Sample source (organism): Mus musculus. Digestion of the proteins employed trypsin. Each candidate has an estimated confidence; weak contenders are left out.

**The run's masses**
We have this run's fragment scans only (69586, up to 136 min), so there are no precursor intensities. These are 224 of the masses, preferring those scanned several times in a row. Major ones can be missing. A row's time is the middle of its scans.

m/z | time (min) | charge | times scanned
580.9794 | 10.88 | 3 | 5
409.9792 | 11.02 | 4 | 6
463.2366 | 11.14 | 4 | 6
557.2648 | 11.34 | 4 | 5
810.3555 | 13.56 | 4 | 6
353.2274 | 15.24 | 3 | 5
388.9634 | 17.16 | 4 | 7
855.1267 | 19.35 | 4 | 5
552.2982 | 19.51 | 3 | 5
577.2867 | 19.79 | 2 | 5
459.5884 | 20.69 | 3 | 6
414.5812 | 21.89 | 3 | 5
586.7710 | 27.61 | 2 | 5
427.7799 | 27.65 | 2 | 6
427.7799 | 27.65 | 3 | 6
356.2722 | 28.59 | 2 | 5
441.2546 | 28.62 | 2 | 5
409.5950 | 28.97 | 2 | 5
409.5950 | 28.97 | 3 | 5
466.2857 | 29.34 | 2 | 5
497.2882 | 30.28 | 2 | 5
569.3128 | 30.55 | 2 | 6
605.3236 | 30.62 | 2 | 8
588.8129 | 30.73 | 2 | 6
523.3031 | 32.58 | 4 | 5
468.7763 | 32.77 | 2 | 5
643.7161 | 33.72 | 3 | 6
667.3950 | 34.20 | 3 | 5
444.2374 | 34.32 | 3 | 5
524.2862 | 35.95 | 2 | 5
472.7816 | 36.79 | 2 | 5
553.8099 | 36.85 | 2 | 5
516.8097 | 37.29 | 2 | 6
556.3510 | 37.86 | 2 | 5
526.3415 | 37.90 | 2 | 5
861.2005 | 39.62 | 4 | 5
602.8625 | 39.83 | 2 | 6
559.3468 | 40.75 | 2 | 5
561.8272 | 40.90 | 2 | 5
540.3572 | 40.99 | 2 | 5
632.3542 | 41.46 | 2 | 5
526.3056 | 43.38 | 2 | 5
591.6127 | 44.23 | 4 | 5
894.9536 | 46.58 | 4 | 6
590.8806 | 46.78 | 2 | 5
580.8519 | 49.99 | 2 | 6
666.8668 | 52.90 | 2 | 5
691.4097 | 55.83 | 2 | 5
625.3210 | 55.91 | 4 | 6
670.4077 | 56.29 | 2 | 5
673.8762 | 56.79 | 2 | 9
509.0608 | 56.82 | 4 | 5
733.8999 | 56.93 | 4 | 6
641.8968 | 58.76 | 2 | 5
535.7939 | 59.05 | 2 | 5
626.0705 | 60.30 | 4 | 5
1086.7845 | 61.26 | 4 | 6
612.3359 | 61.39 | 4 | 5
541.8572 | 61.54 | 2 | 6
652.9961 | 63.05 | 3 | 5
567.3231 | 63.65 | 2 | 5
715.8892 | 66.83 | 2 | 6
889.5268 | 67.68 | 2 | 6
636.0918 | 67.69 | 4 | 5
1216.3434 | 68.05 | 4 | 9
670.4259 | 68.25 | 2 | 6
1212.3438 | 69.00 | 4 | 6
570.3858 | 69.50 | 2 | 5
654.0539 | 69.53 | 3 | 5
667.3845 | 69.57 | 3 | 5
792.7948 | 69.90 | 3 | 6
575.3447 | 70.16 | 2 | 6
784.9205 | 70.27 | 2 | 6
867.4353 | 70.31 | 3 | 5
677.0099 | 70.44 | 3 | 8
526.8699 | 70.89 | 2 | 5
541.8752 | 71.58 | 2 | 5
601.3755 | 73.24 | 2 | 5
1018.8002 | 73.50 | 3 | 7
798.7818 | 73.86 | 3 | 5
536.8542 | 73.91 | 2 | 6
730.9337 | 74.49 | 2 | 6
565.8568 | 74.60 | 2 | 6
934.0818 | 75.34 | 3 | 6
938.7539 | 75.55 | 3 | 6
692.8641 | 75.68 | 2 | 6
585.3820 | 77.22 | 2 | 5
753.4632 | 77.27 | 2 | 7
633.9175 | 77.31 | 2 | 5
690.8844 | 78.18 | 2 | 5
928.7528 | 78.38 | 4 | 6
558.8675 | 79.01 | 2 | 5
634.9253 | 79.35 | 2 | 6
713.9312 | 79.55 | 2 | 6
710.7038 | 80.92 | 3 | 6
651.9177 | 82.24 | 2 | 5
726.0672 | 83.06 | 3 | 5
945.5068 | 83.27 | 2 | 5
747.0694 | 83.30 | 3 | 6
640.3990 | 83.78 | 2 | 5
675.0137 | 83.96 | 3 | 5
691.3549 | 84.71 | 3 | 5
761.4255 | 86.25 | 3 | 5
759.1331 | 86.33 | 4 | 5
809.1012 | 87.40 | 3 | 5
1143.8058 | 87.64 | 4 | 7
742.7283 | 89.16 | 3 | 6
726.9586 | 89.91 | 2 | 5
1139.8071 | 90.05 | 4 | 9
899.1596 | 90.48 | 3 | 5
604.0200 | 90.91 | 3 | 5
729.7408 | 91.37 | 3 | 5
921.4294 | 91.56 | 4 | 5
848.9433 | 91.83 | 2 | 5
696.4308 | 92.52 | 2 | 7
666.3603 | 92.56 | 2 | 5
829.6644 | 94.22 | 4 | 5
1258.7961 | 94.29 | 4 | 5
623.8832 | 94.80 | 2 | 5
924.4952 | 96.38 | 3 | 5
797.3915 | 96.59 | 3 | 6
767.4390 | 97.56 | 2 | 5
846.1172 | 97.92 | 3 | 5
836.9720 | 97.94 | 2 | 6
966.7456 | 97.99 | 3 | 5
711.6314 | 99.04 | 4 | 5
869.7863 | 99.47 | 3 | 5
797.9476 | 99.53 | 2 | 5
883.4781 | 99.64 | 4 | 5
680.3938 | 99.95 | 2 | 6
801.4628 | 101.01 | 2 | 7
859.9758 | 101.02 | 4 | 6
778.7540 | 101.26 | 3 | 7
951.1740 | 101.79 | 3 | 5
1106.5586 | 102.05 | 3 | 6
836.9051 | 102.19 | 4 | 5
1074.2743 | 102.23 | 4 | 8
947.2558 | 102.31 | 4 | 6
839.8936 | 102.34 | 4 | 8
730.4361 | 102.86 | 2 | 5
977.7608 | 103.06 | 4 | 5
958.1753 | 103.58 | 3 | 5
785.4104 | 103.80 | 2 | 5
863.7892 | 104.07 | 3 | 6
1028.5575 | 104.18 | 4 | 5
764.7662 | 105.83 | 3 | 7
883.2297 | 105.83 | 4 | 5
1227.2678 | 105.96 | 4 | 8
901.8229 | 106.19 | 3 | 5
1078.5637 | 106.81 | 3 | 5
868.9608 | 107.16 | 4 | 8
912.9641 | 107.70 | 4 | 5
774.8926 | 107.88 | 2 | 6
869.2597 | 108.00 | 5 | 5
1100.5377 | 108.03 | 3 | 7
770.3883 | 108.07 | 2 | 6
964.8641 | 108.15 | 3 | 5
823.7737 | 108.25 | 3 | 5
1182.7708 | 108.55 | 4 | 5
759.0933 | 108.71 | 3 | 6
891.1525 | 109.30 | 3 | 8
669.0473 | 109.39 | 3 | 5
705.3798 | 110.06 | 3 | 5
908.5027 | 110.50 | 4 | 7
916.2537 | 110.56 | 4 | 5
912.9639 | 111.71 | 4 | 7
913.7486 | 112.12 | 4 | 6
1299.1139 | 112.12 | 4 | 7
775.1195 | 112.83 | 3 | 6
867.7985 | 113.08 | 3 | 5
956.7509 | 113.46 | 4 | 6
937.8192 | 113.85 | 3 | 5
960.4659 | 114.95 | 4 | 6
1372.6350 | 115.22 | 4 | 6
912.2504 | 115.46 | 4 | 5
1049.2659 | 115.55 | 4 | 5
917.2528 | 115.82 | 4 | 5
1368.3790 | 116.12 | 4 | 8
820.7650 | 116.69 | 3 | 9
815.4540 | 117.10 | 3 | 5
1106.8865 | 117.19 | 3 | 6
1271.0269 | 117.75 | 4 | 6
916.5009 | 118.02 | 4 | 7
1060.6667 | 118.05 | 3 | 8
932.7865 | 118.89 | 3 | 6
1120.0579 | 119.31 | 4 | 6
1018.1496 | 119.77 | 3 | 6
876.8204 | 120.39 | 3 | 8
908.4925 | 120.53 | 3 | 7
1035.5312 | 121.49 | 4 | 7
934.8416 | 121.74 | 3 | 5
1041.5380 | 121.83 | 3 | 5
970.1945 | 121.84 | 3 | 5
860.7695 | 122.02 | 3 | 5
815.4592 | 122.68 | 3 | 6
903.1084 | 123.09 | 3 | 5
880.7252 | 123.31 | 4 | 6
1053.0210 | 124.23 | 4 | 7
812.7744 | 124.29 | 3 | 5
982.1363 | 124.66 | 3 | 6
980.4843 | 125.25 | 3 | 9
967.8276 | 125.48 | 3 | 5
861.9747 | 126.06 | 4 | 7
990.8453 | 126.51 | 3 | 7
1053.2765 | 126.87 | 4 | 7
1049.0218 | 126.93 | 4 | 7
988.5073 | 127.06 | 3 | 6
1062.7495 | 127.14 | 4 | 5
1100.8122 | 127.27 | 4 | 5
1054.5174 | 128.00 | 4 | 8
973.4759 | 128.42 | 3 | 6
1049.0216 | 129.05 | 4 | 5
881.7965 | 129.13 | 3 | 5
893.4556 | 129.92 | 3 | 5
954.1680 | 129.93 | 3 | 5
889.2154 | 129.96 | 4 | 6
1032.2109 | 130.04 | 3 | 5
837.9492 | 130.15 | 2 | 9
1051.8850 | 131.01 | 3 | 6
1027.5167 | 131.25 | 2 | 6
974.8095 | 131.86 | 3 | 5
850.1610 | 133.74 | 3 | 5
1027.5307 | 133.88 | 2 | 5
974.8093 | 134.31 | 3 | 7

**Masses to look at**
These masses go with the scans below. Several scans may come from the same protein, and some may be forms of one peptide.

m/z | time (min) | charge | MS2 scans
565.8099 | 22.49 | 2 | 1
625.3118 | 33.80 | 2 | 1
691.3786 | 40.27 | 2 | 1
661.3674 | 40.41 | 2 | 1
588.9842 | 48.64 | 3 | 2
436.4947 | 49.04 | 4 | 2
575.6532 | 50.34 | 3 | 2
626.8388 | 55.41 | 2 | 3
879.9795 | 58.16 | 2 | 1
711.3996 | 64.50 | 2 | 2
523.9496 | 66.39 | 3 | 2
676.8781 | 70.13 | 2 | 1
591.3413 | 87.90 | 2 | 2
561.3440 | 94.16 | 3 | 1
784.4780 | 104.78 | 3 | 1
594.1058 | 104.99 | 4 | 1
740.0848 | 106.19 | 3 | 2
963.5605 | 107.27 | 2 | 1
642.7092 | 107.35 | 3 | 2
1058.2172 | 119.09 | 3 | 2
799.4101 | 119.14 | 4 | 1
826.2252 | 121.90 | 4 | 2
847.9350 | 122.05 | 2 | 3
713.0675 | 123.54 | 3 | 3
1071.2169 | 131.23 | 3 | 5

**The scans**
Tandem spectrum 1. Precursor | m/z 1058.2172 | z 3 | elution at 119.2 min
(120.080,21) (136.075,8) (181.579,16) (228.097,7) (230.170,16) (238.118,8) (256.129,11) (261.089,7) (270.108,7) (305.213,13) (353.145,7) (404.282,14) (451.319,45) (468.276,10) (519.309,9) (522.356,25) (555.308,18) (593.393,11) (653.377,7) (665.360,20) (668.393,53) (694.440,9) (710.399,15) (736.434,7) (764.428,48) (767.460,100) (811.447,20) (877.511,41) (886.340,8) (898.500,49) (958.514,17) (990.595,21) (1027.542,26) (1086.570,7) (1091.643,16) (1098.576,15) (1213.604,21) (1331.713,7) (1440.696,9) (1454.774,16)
Assignment: (tmtpro)-YSLVMEADSGTFLPTGLQFTGSDK(tmtpro)
Reliability: 99%
Ion assignments: 451.319 is y1, 653.377 is y3, 710.399 is y4, 811.447 is y5, 958.514 is y6, 1086.570 is y7, 1454.774 is y11, 468.276 is b1, 555.308 is b2, 668.393 is b3, 767.460 is b4, 898.500 is b5, 1027.542 is b6, 1098.576 is b7, 1213.604 is b8, 1440.696 is b11-H2O, 238.118 is int. PTG-H2O, 256.129 is int. PTG, 261.089 is int. ME, 120.080 is F immonium, 136.075 is Y immonium, 305.213 is whole tag

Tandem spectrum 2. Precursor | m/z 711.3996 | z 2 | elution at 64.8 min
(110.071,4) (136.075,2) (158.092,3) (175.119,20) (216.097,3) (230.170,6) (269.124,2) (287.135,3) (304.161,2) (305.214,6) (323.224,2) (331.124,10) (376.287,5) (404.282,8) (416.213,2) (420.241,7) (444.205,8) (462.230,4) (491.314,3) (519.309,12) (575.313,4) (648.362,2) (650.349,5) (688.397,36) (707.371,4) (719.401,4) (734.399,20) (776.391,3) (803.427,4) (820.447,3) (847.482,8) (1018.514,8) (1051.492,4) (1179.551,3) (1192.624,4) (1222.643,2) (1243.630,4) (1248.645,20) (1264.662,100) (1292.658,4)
Assignment: (tmtpro)-VSQDLIGTER
Reliability: 99%
Ion assignments: 175.119 is y1, 304.161 is y2, 462.230 is y4, 575.313 is y5, 688.397 is y6, 803.427 is y7, 1018.514 is y9, 404.282 is b1, 491.314 is b2, 734.399 is b4, 847.482 is b5, 158.092 is y1-NH3, 287.135 is y2-NH3, 376.287 is a1, 331.124 is int. SQD, 444.205 is int. SQDL, 305.214 is whole tag

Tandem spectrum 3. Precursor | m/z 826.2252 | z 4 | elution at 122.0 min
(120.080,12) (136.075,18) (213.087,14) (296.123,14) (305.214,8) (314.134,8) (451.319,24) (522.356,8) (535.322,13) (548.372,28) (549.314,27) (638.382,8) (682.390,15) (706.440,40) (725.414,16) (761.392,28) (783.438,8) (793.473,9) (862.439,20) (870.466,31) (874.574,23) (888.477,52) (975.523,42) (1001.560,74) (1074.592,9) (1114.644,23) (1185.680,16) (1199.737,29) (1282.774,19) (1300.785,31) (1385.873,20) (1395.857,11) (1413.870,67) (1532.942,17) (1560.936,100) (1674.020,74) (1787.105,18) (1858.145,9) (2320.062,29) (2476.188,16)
Assignment: (tmtpro)-K(tmtpro)HPLDTLFLLAGPDTVLTPDFLNR
Reliability: 99%
Ion assignments: 549.314 is y4, 761.392 is y6, 862.439 is y7, 975.523 is y8, 1074.592 is y9, 1001.560 is y18^2, 874.574 is b2, 1199.737 is b5, 1300.785 is b6, 1413.870 is b7, 1560.936 is b8, 1674.020 is b9, 1787.105 is b10, 1858.145 is b11, 1114.644 is b15^2, 1282.774 is b6-H2O, 1395.857 is b7-H2O, 1385.873 is a7, 1532.942 is a8, 213.087 is int. PD, 296.123 is int. PDT-H2O, 314.134 is int. PDT, 120.080 is F immonium, 305.214 is whole tag

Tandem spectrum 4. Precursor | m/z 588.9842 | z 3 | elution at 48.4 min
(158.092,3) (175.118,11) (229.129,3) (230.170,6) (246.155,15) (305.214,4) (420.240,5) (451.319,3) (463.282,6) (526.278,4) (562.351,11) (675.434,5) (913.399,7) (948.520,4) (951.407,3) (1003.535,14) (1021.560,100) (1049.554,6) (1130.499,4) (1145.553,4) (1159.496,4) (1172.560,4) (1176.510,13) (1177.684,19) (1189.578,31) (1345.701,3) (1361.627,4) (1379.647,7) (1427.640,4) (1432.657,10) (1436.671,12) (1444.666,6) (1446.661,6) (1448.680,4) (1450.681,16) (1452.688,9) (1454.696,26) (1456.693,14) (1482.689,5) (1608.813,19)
Assignment: (tmtpro)-DK(tmtpro)LEDYM(ox)AR
Reliability: 20%
Next best: (tmtpro)-DAVTYTEHAK(tmtpro) + a sodium ion in place of a proton (+21.982 Da) (site open) - 5%; another sequence or form - 75%
Different peptides fit this precursor.
Ion assignments for the leading candidate: 175.118 is y1, 246.155 is y2, 913.399 is y7, 1345.701 is y8, 420.240 is b1, 158.092 is y1-NH3, 229.129 is y2-NH3, 305.214 is whole tag

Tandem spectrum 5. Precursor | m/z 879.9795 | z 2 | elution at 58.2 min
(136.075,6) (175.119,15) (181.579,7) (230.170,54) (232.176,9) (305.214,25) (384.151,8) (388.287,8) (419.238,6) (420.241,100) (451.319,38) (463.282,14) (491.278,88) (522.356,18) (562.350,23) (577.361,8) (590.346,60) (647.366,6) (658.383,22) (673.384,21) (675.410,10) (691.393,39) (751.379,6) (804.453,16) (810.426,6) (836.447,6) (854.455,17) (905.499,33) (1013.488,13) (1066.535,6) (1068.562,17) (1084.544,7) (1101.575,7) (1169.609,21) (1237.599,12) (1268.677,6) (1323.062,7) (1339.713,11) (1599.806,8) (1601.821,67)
Assignment: (tmtpro)-DAVTYTEH(ox)AK(tmtpro)
Reliability: 90%
Ion assignments: 451.319 is y1, 522.356 is y2, 675.410 is y3, 804.453 is y4, 905.499 is y5, 1068.562 is y6, 1169.609 is y7, 1268.677 is y8, 1339.713 is y9, 420.241 is b1, 491.278 is b2, 590.346 is b3, 691.393 is b4, 854.455 is b5, 1084.544 is b7, 1237.599 is b8, 658.383 is y3-NH3, 673.384 is b4-H2O, 836.447 is b5-H2O, 1066.535 is b7-H2O, 463.282 is a2, 562.350 is a3, 384.151 is int. TEH(ox), 136.075 is Y immonium, 305.214 is whole tag

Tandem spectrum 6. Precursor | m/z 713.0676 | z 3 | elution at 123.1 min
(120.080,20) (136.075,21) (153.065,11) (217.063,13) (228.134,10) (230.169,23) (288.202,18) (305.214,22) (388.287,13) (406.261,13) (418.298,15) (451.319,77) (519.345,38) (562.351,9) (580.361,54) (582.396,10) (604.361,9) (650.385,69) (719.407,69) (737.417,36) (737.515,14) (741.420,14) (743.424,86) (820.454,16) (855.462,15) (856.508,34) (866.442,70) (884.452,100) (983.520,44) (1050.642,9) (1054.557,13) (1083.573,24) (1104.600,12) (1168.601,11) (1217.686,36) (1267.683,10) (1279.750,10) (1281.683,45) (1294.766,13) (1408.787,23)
Assignment: (tmtpro)-TLMSM(ox)VANLLYEK(tmtpro)
Reliability: 99%
Ion assignments: 451.319 is y1, 580.361 is y2, 743.424 is y3, 856.508 is y4, 406.261 is b1, 519.345 is b2, 650.385 is b3, 737.417 is b4, 884.452 is b5, 983.520 is b6, 1054.557 is b7, 1168.601 is b8, 1281.683 is b9, 562.351 is y2-H2O, 719.407 is b4-H2O, 820.454 is b5-CH4SO, 866.442 is b5-H2O, 1104.600 is b8-CH4SO, 1217.686 is b9-CH4SO, 228.134 is int. NL, 136.075 is Y immonium, 305.214 is whole tag

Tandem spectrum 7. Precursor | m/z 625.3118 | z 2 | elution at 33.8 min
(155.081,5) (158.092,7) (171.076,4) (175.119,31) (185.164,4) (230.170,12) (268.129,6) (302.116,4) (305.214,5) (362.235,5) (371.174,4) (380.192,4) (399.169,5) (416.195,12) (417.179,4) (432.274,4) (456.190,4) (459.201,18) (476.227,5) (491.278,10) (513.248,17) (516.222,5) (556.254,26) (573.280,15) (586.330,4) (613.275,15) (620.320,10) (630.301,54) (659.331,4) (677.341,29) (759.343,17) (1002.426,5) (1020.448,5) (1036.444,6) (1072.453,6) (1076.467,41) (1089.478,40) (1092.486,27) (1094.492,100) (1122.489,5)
Assignment: (tmtpro)-GEEGPPGM(ox)R
Reliability: 98%
Ion assignments: 175.119 is y1, 476.227 is y4, 573.280 is y5, 630.301 is y6, 759.343 is y7, 362.235 is b1, 491.278 is b2, 620.320 is b3, 677.341 is b4, 158.092 is y1-NH3, 459.201 is y4-NH3, 556.254 is y5-NH3, 613.275 is y6-NH3, 371.174 is y7-H2O^2, 659.331 is b4-H2O, 155.081 is int. GP, 302.116 is int. PGM(ox), 399.169 is int. PPGM(ox), 305.214 is whole tag

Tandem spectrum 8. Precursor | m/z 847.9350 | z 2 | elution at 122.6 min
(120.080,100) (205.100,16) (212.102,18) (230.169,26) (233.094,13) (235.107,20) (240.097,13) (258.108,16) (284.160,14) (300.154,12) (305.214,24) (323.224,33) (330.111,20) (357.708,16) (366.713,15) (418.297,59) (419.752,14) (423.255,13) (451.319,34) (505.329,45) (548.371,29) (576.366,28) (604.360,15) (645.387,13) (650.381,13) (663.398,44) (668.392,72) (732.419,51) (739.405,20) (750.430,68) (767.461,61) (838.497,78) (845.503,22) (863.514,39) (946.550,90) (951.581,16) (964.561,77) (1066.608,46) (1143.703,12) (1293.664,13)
Assignment: (tmtpro)-LSASSLTMESFAF
Reliability: 99%
Ion assignments: 418.297 is b1, 505.329 is b2, 576.366 is b3, 663.398 is b4, 750.430 is b5, 863.514 is b6, 964.561 is b7, 645.387 is b4-H2O, 732.419 is b5-H2O, 845.503 is b6-H2O, 946.550 is b7-H2O, 1293.664 is b10-H2O, 548.371 is a3, 205.100 is int. TM-CO, 233.094 is int. TM, 235.107 is int. SF, 120.080 is F immonium, 305.214 is whole tag

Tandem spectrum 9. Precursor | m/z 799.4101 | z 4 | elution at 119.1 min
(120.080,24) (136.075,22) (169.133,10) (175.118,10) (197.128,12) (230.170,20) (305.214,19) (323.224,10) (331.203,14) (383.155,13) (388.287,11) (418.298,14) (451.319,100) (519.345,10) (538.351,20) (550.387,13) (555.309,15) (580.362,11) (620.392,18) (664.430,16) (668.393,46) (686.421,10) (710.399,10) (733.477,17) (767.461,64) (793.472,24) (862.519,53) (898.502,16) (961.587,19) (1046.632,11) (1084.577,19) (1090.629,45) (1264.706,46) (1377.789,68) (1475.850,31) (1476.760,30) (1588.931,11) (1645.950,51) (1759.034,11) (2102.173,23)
Assignment: (tmtpro)-YSLVMEADSGTFLPTGLQFTGSDK(tmtpro) with a sodium ion in place of a proton (+21.982 Da) (unlocalised)
Reliability: 40%
Next best: another sequence or form - 60%
Ion assignments: 451.319 is y1, 710.399 is y4, 555.309 is b2, 668.393 is b3, 767.461 is b4, 898.502 is b5, 120.080 is F immonium, 136.075 is Y immonium, 305.214 is whole tag

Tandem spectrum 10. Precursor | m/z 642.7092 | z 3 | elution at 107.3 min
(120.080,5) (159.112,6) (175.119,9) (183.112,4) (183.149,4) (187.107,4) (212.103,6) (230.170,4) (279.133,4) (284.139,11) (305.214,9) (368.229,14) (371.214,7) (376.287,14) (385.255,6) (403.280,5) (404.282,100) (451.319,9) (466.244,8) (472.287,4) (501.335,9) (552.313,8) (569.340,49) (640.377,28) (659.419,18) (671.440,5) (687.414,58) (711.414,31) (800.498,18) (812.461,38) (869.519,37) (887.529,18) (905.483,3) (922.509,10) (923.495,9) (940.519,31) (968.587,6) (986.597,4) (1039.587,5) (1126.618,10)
Assignment: (tmtpro)-VPWLSVQTAAPSPLR
Reliability: 99%
Ion assignments: 175.119 is y1, 385.255 is y3, 472.287 is y4, 569.340 is y5, 640.377 is y6, 711.414 is y7, 812.461 is y8, 940.519 is y9, 1039.587 is y10, 1126.618 is y11, 404.282 is b1, 501.335 is b2, 687.414 is b3, 800.498 is b4, 887.529 is b5, 986.597 is b6, 368.229 is y3-NH3, 552.313 is y5-NH3, 922.509 is y9-H2O, 923.495 is y9-NH3, 869.519 is b5-H2O, 968.587 is b6-H2O, 376.287 is a1, 659.419 is a3, 159.112 is int. SV-CO, 187.107 is int. SV, 284.139 is int. PW, 305.214 is whole tag

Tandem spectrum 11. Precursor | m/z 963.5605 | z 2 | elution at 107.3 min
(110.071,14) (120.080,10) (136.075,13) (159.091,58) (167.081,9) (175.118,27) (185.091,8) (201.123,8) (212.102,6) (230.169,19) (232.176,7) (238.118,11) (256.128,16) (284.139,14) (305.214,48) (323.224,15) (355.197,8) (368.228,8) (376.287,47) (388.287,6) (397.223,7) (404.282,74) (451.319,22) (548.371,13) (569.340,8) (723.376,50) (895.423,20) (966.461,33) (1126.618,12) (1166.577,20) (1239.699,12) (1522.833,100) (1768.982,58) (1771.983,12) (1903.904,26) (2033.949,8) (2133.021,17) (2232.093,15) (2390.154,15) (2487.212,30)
Same neutral mass as scan 10, at another charge and at about the same time. Shared peaks include that scan's b1, y1, y5 and y11.
Assignment: (tmtpro)-VPWLSVQTAAPSPLR
Reliability: 90%
Ion assignments: 175.118 is y1, 569.340 is y5, 1126.618 is y11, 1239.699 is y12, 1522.833 is y14, 404.282 is b1, 368.228 is y3-NH3, 376.287 is a1, 238.118 is int. APS-H2O, 256.128 is int. APS, 397.223 is int. PWL, 159.091 is W immonium, 305.214 is whole tag

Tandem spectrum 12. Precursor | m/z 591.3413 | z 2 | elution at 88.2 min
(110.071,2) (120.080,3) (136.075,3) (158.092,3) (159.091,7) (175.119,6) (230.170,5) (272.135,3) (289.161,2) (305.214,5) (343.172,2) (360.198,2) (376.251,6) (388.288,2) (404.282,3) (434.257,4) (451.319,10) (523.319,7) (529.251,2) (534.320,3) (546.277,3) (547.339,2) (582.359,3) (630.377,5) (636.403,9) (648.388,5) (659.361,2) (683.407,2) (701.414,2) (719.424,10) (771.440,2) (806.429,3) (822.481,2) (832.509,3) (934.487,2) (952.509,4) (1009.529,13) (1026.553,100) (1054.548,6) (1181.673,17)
Assignment: (tmtpro)-AFLWAGGR
Reliability: 99%
Ion assignments: 175.119 is y1, 289.161 is y3, 360.198 is y4, 546.277 is y5, 659.361 is y6, 806.429 is y7, 376.251 is b1, 523.319 is b2, 636.403 is b3, 822.481 is b4, 158.092 is y1-NH3, 272.135 is y3-NH3, 343.172 is y4-NH3, 529.251 is y5-NH3, 1181.673 is parent, 120.080 is F immonium, 159.091 is W immonium, 305.214 is whole tag

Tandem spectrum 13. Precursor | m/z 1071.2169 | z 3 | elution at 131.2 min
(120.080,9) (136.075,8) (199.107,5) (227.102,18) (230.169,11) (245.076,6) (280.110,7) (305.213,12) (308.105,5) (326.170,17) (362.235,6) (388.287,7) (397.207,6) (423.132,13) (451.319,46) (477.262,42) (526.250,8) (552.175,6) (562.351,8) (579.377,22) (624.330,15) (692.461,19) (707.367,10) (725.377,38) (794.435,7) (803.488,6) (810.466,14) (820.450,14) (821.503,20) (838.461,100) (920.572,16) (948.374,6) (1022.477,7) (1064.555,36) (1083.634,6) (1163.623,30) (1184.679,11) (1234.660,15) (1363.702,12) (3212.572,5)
Assignment: (tmtpro)-GN(deam)FTLPEVAEC(cam)FDEITYVELQK(tmtpro)
Reliability: 99%
Ion assignments: 451.319 is y1, 579.377 is y2, 692.461 is y3, 821.503 is y4, 920.572 is y5, 1083.634 is y6, 1184.679 is y7, 362.235 is b1, 477.262 is b2, 624.330 is b3, 725.377 is b4, 838.461 is b5, 1064.555 is b7, 1163.623 is b8, 1234.660 is b9, 1363.702 is b10, 562.351 is y2-NH3, 803.488 is y4-H2O, 707.367 is b4-H2O, 820.450 is b5-H2O, 810.466 is a5, 199.107 is int. PE-CO, 227.102 is int. PE, 245.076 is int. DE, 280.110 is int. C(cam)F-CO, 308.105 is int. C(cam)F, 326.170 is int. PEV, 397.207 is int. PEVA, 423.132 is int. C(cam)FD, 526.250 is int. PEVAE, 552.175 is int. EC(cam)FD, 120.080 is F immonium, 136.075 is Y immonium, 305.213 is whole tag

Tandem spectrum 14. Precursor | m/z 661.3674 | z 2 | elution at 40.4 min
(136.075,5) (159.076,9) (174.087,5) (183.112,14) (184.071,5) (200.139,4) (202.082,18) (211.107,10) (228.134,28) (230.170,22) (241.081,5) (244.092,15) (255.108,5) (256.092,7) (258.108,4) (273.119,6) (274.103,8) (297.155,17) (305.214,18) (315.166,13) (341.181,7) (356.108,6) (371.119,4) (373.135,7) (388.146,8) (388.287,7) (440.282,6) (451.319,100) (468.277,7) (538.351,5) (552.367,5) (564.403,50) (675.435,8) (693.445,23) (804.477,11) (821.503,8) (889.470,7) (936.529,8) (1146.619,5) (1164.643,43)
Assignment: INSADQEIK(tmtpro)
Reliability: 99%
Ion assignments: 451.319 is y1, 564.403 is y2, 693.445 is y3, 821.503 is y4, 936.529 is y5, 228.134 is b2, 315.166 is b3, 675.435 is y3-H2O, 804.477 is y4-NH3, 211.107 is b2-NH3, 297.155 is b3-H2O, 200.139 is a2, 159.076 is int. SA, 174.087 is int. NS-CO, 184.071 is int. NS-H2O, 202.082 is int. NS, 244.092 is int. DQ, 255.108 is int. NSA-H2O, 256.092 is int. SAD-H2O, 258.108 is int. QE, 273.119 is int. NSA, 274.103 is int. SAD, 373.135 is int. DQE, 388.146 is int. NSAD, 305.214 is whole tag

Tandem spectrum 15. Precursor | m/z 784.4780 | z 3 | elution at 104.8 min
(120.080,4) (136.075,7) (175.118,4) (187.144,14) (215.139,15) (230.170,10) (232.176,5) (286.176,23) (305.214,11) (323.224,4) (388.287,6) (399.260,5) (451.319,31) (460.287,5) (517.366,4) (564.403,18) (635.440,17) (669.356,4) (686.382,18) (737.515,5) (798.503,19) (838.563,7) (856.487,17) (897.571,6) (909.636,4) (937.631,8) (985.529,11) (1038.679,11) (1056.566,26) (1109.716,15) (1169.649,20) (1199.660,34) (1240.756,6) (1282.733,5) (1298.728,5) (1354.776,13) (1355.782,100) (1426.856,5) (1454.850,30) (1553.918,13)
Assignment: (tmtpro)-K(tmtpro)TVTAMDVVYALK(tmtpro)
Reliability: 99%
Ion assignments: 451.319 is y1, 564.403 is y2, 635.440 is y3, 798.503 is y4, 897.571 is y5, 737.515 is b1, 838.563 is b2, 937.631 is b3, 1038.679 is b4, 1109.716 is b5, 1240.756 is b6, 1355.782 is b7, 1454.850 is b8, 1553.918 is b9, 909.636 is a3, 1426.856 is a8, 136.075 is Y immonium, 305.214 is whole tag

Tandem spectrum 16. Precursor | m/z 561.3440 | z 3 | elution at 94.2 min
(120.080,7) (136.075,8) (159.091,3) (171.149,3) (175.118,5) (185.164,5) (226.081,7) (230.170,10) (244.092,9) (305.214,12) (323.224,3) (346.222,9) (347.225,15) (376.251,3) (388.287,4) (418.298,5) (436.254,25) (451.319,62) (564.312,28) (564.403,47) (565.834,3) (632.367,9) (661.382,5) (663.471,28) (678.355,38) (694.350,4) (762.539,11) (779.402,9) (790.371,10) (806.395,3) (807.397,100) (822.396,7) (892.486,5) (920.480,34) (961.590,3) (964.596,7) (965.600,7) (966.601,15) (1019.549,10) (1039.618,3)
Assignment: (tmtpro)-MQNELVVLK(tmtpro)
Reliability: 99%
Ion assignments: 451.319 is y1, 564.403 is y2, 663.471 is y3, 762.539 is y4, 436.254 is b1, 564.312 is b2, 678.355 is b3, 807.397 is b4, 920.480 is b5, 1019.549 is b6, 790.371 is b4-NH3, 779.402 is a4, 892.486 is a5, 226.081 is int. NE-H2O, 244.092 is int. NE, 305.214 is whole tag

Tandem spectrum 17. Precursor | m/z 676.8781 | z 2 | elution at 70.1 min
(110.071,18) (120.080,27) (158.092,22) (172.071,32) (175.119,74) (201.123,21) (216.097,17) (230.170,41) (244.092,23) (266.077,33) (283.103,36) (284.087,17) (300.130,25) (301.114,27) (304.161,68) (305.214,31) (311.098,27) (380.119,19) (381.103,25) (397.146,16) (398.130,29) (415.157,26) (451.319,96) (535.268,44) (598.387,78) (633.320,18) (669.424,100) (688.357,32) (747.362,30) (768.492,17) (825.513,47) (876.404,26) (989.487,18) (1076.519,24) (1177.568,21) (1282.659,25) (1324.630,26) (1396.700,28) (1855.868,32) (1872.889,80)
Assignment: NGQDLGVAFK(tmtpro)
Reliability: 99%
Ion assignments: 451.319 is y1, 598.387 is y2, 669.424 is y3, 768.492 is y4, 825.513 is y5, 172.071 is b2, 300.130 is b3, 415.157 is b4, 283.103 is b3-NH3, 397.146 is b4-H2O, 398.130 is b4-NH3, 301.114 is int. GQD, 120.080 is F immonium, 305.214 is whole tag

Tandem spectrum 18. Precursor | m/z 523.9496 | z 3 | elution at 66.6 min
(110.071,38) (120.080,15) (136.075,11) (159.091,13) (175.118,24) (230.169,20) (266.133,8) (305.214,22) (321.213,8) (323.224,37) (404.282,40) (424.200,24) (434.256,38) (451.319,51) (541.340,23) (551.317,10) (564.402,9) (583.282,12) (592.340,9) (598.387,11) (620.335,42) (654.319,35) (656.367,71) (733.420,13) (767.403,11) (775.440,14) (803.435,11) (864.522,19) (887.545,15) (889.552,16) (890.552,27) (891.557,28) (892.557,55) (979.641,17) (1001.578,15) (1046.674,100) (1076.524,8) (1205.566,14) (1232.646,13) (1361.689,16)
Assignment: (tmtpro)-VHDFIAYSSAR
Reliability: 99%
Ion assignments: 175.118 is y1, 583.282 is y5, 654.319 is y6, 767.403 is y7, 404.282 is b1, 541.340 is b2, 656.367 is b3, 803.435 is b4, 775.440 is a4, 110.071 is H immonium, 120.080 is F immonium, 136.075 is Y immonium, 305.214 is whole tag

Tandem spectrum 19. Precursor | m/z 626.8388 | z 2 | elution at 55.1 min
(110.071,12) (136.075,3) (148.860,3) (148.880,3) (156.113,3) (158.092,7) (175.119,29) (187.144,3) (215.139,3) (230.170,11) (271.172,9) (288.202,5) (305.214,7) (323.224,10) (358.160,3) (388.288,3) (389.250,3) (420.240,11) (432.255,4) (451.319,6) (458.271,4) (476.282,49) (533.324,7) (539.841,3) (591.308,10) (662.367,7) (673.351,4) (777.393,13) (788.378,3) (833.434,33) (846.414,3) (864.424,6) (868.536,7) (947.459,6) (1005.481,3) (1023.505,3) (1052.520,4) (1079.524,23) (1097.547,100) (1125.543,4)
Assignment: (tmtpro)-DLEDSTLR
Reliability: 99%
Ion assignments: 175.119 is y1, 288.202 is y2, 389.250 is y3, 476.282 is y4, 591.308 is y5, 833.434 is y7, 420.240 is b1, 533.324 is b2, 662.367 is b3, 777.393 is b4, 864.424 is b5, 158.092 is y1-NH3, 271.172 is y2-NH3, 458.271 is y4-H2O, 846.414 is b5-H2O, 947.459 is b6-H2O, 187.144 is int. TL-CO, 215.139 is int. TL, 358.160 is int. LED, 305.214 is whole tag

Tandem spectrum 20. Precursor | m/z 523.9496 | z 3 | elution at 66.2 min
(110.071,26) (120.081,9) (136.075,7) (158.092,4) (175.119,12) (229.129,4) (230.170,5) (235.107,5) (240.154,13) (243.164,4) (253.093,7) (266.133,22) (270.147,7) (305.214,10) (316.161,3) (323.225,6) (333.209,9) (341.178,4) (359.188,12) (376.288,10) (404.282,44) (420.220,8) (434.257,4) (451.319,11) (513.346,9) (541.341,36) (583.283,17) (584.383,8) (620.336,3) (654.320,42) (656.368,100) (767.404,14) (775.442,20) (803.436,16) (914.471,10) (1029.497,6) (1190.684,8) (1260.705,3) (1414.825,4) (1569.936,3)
The same precursor as scan 18 and at about the same time. Recurring here: that scan's b1, b2, b3, b4, y1, y5, y6 and y7.
Assignment: (tmtpro)-VHDFIAYSSAR
Reliability: 99%
Ion assignments: 175.119 is y1, 420.220 is y4, 583.283 is y5, 654.320 is y6, 767.404 is y7, 914.471 is y8, 1029.497 is y9, 404.282 is b1, 541.341 is b2, 656.368 is b3, 803.436 is b4, 158.092 is y1-NH3, 229.129 is y2-NH3, 316.161 is y3-NH3, 376.288 is a1, 513.346 is a2, 775.442 is a4, 235.107 is int. AY, 253.093 is int. HD, 110.071 is H immonium, 120.081 is F immonium, 136.075 is Y immonium, 305.214 is whole tag

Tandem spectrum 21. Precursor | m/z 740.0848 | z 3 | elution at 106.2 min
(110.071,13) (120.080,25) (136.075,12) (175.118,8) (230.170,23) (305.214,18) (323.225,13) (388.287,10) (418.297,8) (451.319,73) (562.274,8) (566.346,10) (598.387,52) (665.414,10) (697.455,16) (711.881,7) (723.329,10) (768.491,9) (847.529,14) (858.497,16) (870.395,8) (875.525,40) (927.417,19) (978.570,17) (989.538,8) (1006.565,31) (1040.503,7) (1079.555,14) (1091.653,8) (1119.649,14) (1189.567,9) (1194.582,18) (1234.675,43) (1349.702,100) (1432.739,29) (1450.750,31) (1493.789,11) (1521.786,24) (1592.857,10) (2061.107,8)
Assignment: (tmtpro)-RTLAEMIDDTAVFK(tmtpro)
Reliability: 99%
Ion assignments: 451.319 is y1, 598.387 is y2, 697.455 is y3, 768.491 is y4, 875.525 is b5, 1006.565 is b6, 1119.649 is b7, 1234.675 is b8, 1349.702 is b9, 1450.750 is b10, 1521.786 is b11, 858.497 is b5-NH3, 989.538 is b6-NH3, 1432.739 is b10-H2O, 847.529 is a5, 978.570 is a6, 1091.653 is a7, 1493.789 is a11, 120.080 is F immonium, 305.214 is whole tag

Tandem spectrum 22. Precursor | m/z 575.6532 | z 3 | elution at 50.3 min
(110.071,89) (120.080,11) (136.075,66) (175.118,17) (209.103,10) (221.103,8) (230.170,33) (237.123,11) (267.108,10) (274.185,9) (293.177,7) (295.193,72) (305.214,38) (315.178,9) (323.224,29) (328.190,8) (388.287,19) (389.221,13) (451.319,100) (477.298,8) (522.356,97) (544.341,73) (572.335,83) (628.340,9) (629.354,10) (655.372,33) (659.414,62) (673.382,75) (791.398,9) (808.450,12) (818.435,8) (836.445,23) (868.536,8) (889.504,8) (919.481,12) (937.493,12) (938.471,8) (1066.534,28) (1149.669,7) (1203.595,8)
Against scan 5, the neutral mass is about 34.01 Da lighter. Shared peaks include scan 5's y1 and y2. Moved by the same mass: scan 5's b8 to 1203.595.
Assignment: (tmtpro)-D(-h2o)AVTYTEHAK(tmtpro)
Reliability: 85%
Next best: another sequence or form - 15%
Ion assignments: 451.319 is y1, 522.356 is y2, 659.414 is y3, 889.504 is y5, 572.335 is b3, 673.382 is b4, 836.445 is b5, 937.493 is b6, 1066.534 is b7, 1203.595 is b8, 655.372 is b4-H2O, 818.435 is b5-H2O, 919.481 is b6-H2O, 544.341 is a3, 808.450 is a5, 209.103 is int. HA, 267.108 is int. EH, 110.071 is H immonium, 136.075 is Y immonium, 305.214 is whole tag

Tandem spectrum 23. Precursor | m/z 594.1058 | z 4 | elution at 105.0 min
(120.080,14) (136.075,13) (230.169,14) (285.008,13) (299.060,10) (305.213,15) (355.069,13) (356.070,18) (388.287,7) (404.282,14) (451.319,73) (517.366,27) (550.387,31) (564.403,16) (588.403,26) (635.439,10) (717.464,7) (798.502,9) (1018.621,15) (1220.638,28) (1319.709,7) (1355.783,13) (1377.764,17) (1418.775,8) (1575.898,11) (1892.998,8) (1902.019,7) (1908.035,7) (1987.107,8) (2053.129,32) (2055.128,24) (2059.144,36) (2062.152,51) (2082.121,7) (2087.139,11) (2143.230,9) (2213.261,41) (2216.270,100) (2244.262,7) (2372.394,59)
Assignment: (tmtpro)-K(tmtpro)TVTAMDVVYALK(tmtpro), carrying a sodium ion in place of a proton (+21.982 Da) at an undetermined site
Reliability: 40%
Next best: another sequence or form - 60%
Ion assignments: 451.319 is y1, 564.403 is y2, 635.439 is y3, 798.502 is y4, 1377.764 is b7, 1575.898 is b9, 136.075 is Y immonium, 305.213 is whole tag

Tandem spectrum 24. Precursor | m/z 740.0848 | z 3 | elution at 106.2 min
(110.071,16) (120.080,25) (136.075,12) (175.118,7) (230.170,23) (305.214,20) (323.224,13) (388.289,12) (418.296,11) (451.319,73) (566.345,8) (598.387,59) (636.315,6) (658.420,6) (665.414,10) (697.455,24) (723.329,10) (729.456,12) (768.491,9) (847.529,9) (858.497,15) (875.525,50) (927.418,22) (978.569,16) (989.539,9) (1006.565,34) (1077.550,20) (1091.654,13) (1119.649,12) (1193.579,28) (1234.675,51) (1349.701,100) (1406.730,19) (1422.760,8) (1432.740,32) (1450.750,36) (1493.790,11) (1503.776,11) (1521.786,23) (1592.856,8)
Same precursor as scan 21 and at about the same time. Recurring here: that scan's b8, b9, b10, b11, y1, y2, y3 and y4.
Assignment: (tmtpro)-RTLAEMIDDTAVFK(tmtpro)
Reliability: 99%
Ion assignments: 451.319 is y1, 598.387 is y2, 697.455 is y3, 768.491 is y4, 875.525 is b5, 1006.565 is b6, 1119.649 is b7, 1234.675 is b8, 1349.701 is b9, 1450.750 is b10, 1521.786 is b11, 658.420 is b3-NH3, 729.456 is b4-NH3, 858.497 is b5-NH3, 989.539 is b6-NH3, 1432.740 is b10-H2O, 1503.776 is b11-H2O, 847.529 is a5, 978.569 is a6, 1091.654 is a7, 1422.760 is a10, 1493.790 is a11, 120.080 is F immonium, 305.214 is whole tag

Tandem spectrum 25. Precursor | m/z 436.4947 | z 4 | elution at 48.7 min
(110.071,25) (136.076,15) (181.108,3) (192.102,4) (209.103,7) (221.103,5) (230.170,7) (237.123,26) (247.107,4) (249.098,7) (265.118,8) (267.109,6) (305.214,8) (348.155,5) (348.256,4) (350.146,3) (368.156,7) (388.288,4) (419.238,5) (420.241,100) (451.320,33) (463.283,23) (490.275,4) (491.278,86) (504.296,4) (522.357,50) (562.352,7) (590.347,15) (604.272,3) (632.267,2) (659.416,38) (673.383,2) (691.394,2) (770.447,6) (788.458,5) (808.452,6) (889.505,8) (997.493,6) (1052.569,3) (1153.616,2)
Relative to scan 5, the neutral mass is about 15.99 Da lighter. Shared peaks include that scan's b1, b2, b3, b4, y1 and y2. Shifted by that mass: that scan's y3 to 659.416, y4 to 788.458, y5 to 889.505, y6 to 1052.569, y7 to 1153.616.
Assignment: (tmtpro)-DAVTYTEHAK(tmtpro)
Reliability: 99%
Ion assignments: 451.320 is y1, 522.357 is y2, 659.416 is y3, 788.458 is y4, 889.505 is y5, 1052.569 is y6, 1153.616 is y7, 420.241 is b1, 491.278 is b2, 590.347 is b3, 691.394 is b4, 770.447 is y4-H2O, 673.383 is b4-H2O, 463.283 is a2, 562.352 is a3, 181.108 is int. HA-CO, 209.103 is int. HA, 237.123 is int. TY-CO, 247.107 is int. TY-H2O, 249.098 is int. EH-H2O, 265.118 is int. TY, 267.109 is int. EH, 350.146 is int. TEH-H2O, 368.156 is int. TEH, 110.071 is H immonium, 136.076 is Y immonium, 305.214 is whole tag

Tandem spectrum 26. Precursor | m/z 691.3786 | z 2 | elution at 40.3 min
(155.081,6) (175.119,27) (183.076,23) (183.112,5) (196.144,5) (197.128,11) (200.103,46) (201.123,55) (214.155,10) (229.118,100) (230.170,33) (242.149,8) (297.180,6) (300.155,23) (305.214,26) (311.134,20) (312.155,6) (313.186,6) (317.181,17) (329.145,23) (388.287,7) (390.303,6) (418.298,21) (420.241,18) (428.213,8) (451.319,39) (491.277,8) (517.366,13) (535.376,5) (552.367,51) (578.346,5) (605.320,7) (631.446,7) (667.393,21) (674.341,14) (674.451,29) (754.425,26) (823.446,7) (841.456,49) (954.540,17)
Assignment: VEAQLSSDTK(tmtpro)
Reliability: 99%
Ion assignments: 451.319 is y1, 552.367 is y2, 667.393 is y3, 754.425 is y4, 841.456 is y5, 954.540 is y6, 229.118 is b2, 300.155 is b3, 428.213 is b4, 823.446 is y5-H2O, 201.123 is a2, 200.103 is int. AQ, 214.155 is int. QL-CO, 242.149 is int. QL, 311.134 is int. EAQ-H2O, 313.186 is int. AQL, 329.145 is int. EAQ, 305.214 is whole tag

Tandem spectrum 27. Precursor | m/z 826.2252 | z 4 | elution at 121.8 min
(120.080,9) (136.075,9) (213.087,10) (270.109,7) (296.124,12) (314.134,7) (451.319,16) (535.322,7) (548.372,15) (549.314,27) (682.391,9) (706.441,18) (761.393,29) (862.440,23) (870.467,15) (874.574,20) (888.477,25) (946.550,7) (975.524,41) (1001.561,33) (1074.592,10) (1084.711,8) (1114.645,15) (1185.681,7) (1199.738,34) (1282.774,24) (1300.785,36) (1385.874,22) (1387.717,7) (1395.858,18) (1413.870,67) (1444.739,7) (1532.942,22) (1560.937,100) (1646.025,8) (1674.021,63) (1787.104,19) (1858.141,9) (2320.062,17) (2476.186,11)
Same precursor as scan 3 and at about the same time. Shared peaks include scan 3's b11, b15^2, y4, y6, y7, y8, y9 and y18^2.
Assignment: (tmtpro)-K(tmtpro)HPLDTLFLLAGPDTVLTPDFLNR
Reliability: 99%
Ion assignments: 549.314 is y4, 761.393 is y6, 862.440 is y7, 975.524 is y8, 1074.592 is y9, 1387.717 is y12, 1444.739 is y13, 1001.561 is y18^2, 874.574 is b2, 1084.711 is b4, 1199.738 is b5, 1300.785 is b6, 1413.870 is b7, 1560.937 is b8, 1674.021 is b9, 1787.104 is b10, 1858.141 is b11, 1114.645 is b15^2, 1282.774 is b6-H2O, 1395.858 is b7-H2O, 1385.874 is a7, 1532.942 is a8, 1646.025 is a9, 213.087 is int. PD, 270.109 is int. GPD, 296.124 is int. PDT-H2O, 314.134 is int. PDT, 120.080 is F immonium

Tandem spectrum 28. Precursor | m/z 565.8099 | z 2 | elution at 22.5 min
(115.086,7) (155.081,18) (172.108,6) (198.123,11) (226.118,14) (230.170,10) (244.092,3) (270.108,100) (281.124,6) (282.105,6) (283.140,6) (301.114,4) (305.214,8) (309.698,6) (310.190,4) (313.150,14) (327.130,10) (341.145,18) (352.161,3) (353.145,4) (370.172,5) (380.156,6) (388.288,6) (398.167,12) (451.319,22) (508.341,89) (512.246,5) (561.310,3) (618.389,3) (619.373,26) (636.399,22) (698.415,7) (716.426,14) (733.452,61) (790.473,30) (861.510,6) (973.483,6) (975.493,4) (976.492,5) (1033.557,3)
Assignment: GDPGAPGQK(tmtpro)
Reliability: 45%
Next best: GDPGPAQGK(tmtpro) - 15%; GDPGPAGQK(tmtpro) - 10%; another sequence or form - 30%
The order of two neighbouring residues is in doubt.
Ion assignments for the leading candidate: 451.319 is y1, 636.399 is y3, 733.452 is y4, 861.510 is y6, 270.108 is b3, 327.130 is b4, 398.167 is b5, 618.389 is y3-H2O, 619.373 is y3-NH3, 716.426 is y4-NH3, 380.156 is b5-H2O, 370.172 is a5, 155.081 is int. PG, 226.118 is int. PGA, 283.140 is int. PGQ, 341.145 is int. DPGA, 305.214 is whole tag

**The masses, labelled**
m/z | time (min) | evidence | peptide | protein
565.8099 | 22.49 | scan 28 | GDPGAPGQK(tmtpro) (only a guess) | -
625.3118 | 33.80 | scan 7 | (tmtpro)-GEEGPPGM(ox)R | Col16a1
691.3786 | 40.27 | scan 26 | VEAQLSSDTK(tmtpro) | Ikbip
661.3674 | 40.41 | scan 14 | INSADQEIK(tmtpro) | Ikbip
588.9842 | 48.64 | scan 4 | (tmtpro)-DK(tmtpro)LEDYM(ox)AR (only a guess) | -
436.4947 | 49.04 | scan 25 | (tmtpro)-DAVTYTEHAK(tmtpro) | H4c1
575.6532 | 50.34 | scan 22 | (tmtpro)-D(-h2o)AVTYTEHAK(tmtpro) | H4c1
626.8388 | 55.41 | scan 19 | (tmtpro)-DLEDSTLR | Ikbip
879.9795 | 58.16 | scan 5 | (tmtpro)-DAVTYTEH(ox)AK(tmtpro) | H4c1
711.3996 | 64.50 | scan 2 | (tmtpro)-VSQDLIGTER | Ikbip
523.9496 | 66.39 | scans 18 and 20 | (tmtpro)-VHDFIAYSSAR | Ikbip
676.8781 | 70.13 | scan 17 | NGQDLGVAFK(tmtpro) | Hnrnpu
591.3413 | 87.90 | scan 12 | (tmtpro)-AFLWAGGR | Hnrnpu
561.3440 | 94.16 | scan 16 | (tmtpro)-MQNELVVLK(tmtpro) | Ikbip
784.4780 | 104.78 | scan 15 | (tmtpro)-K(tmtpro)TVTAMDVVYALK(tmtpro) | H4c1
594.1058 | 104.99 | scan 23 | (tmtpro)-K(tmtpro)TVTAMDVVYALK(tmtpro) with a sodium ion in place of a proton (+21.982 Da) (unlocalised) (only a guess) | H4c1, if the peptide is right
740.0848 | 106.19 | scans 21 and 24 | (tmtpro)-RTLAEMIDDTAVFK(tmtpro) | Ikbip
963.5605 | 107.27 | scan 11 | (tmtpro)-VPWLSVQTAAPSPLR | Chpf
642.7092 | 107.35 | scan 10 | (tmtpro)-VPWLSVQTAAPSPLR | Chpf
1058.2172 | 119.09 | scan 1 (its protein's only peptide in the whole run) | (tmtpro)-YSLVMEADSGTFLPTGLQFTGSDK(tmtpro) | Cpq (rests on one peptide)
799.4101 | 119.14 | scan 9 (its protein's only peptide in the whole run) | (tmtpro)-YSLVMEADSGTFLPTGLQFTGSDK(tmtpro), carrying a sodium ion in place of a proton (+21.982 Da) at an undetermined site (only a guess) | Cpq, if the peptide is right (rests on one peptide)
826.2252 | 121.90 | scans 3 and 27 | (tmtpro)-K(tmtpro)HPLDTLFLLAGPDTVLTPDFLNR | Chpf
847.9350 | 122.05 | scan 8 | (tmtpro)-LSASSLTMESFAF | Hnrnpu
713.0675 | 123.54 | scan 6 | (tmtpro)-TLMSM(ox)VANLLYEK(tmtpro) | Psmb3
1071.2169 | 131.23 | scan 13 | (tmtpro)-GN(deam)FTLPEVAEC(cam)FDEITYVELQK(tmtpro) | Hnrnpu

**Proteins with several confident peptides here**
- Scans 2, 14, 16, 18, 19, 20, 21, 24 and 26: 7 peptides of Inhibitor of nuclear factor kappa-B kinase-interacting protein (Ikbip, Q9DBZ1). These scans cover residues 158-171, 185-193, 201-208, 224-233, 283-292, 334-342 and 345-355 of its 373 residues.
- Scans 3, 10, 11 and 27: 2 peptides of Chondroitin sulfate synthase 2 (Chpf, Q6IQX7). These scans cover residues 581-595 and 603-626 of its 774 residues.
- Scans 5, 15, 22 and 25: 2 peptides of Histone H4 (H4c1, P62806). These scans cover residues 69-78 and 80-92 of its 103 residues. Scan 23 may belong here too.
- Scans 8, 12, 13 and 17: 4 peptides of Heterogeneous nuclear ribonucleoprotein U (Hnrnpu, Q8VEK3). These scans cover residues 282-300, 400-409 and 614-635 of its 800 residues.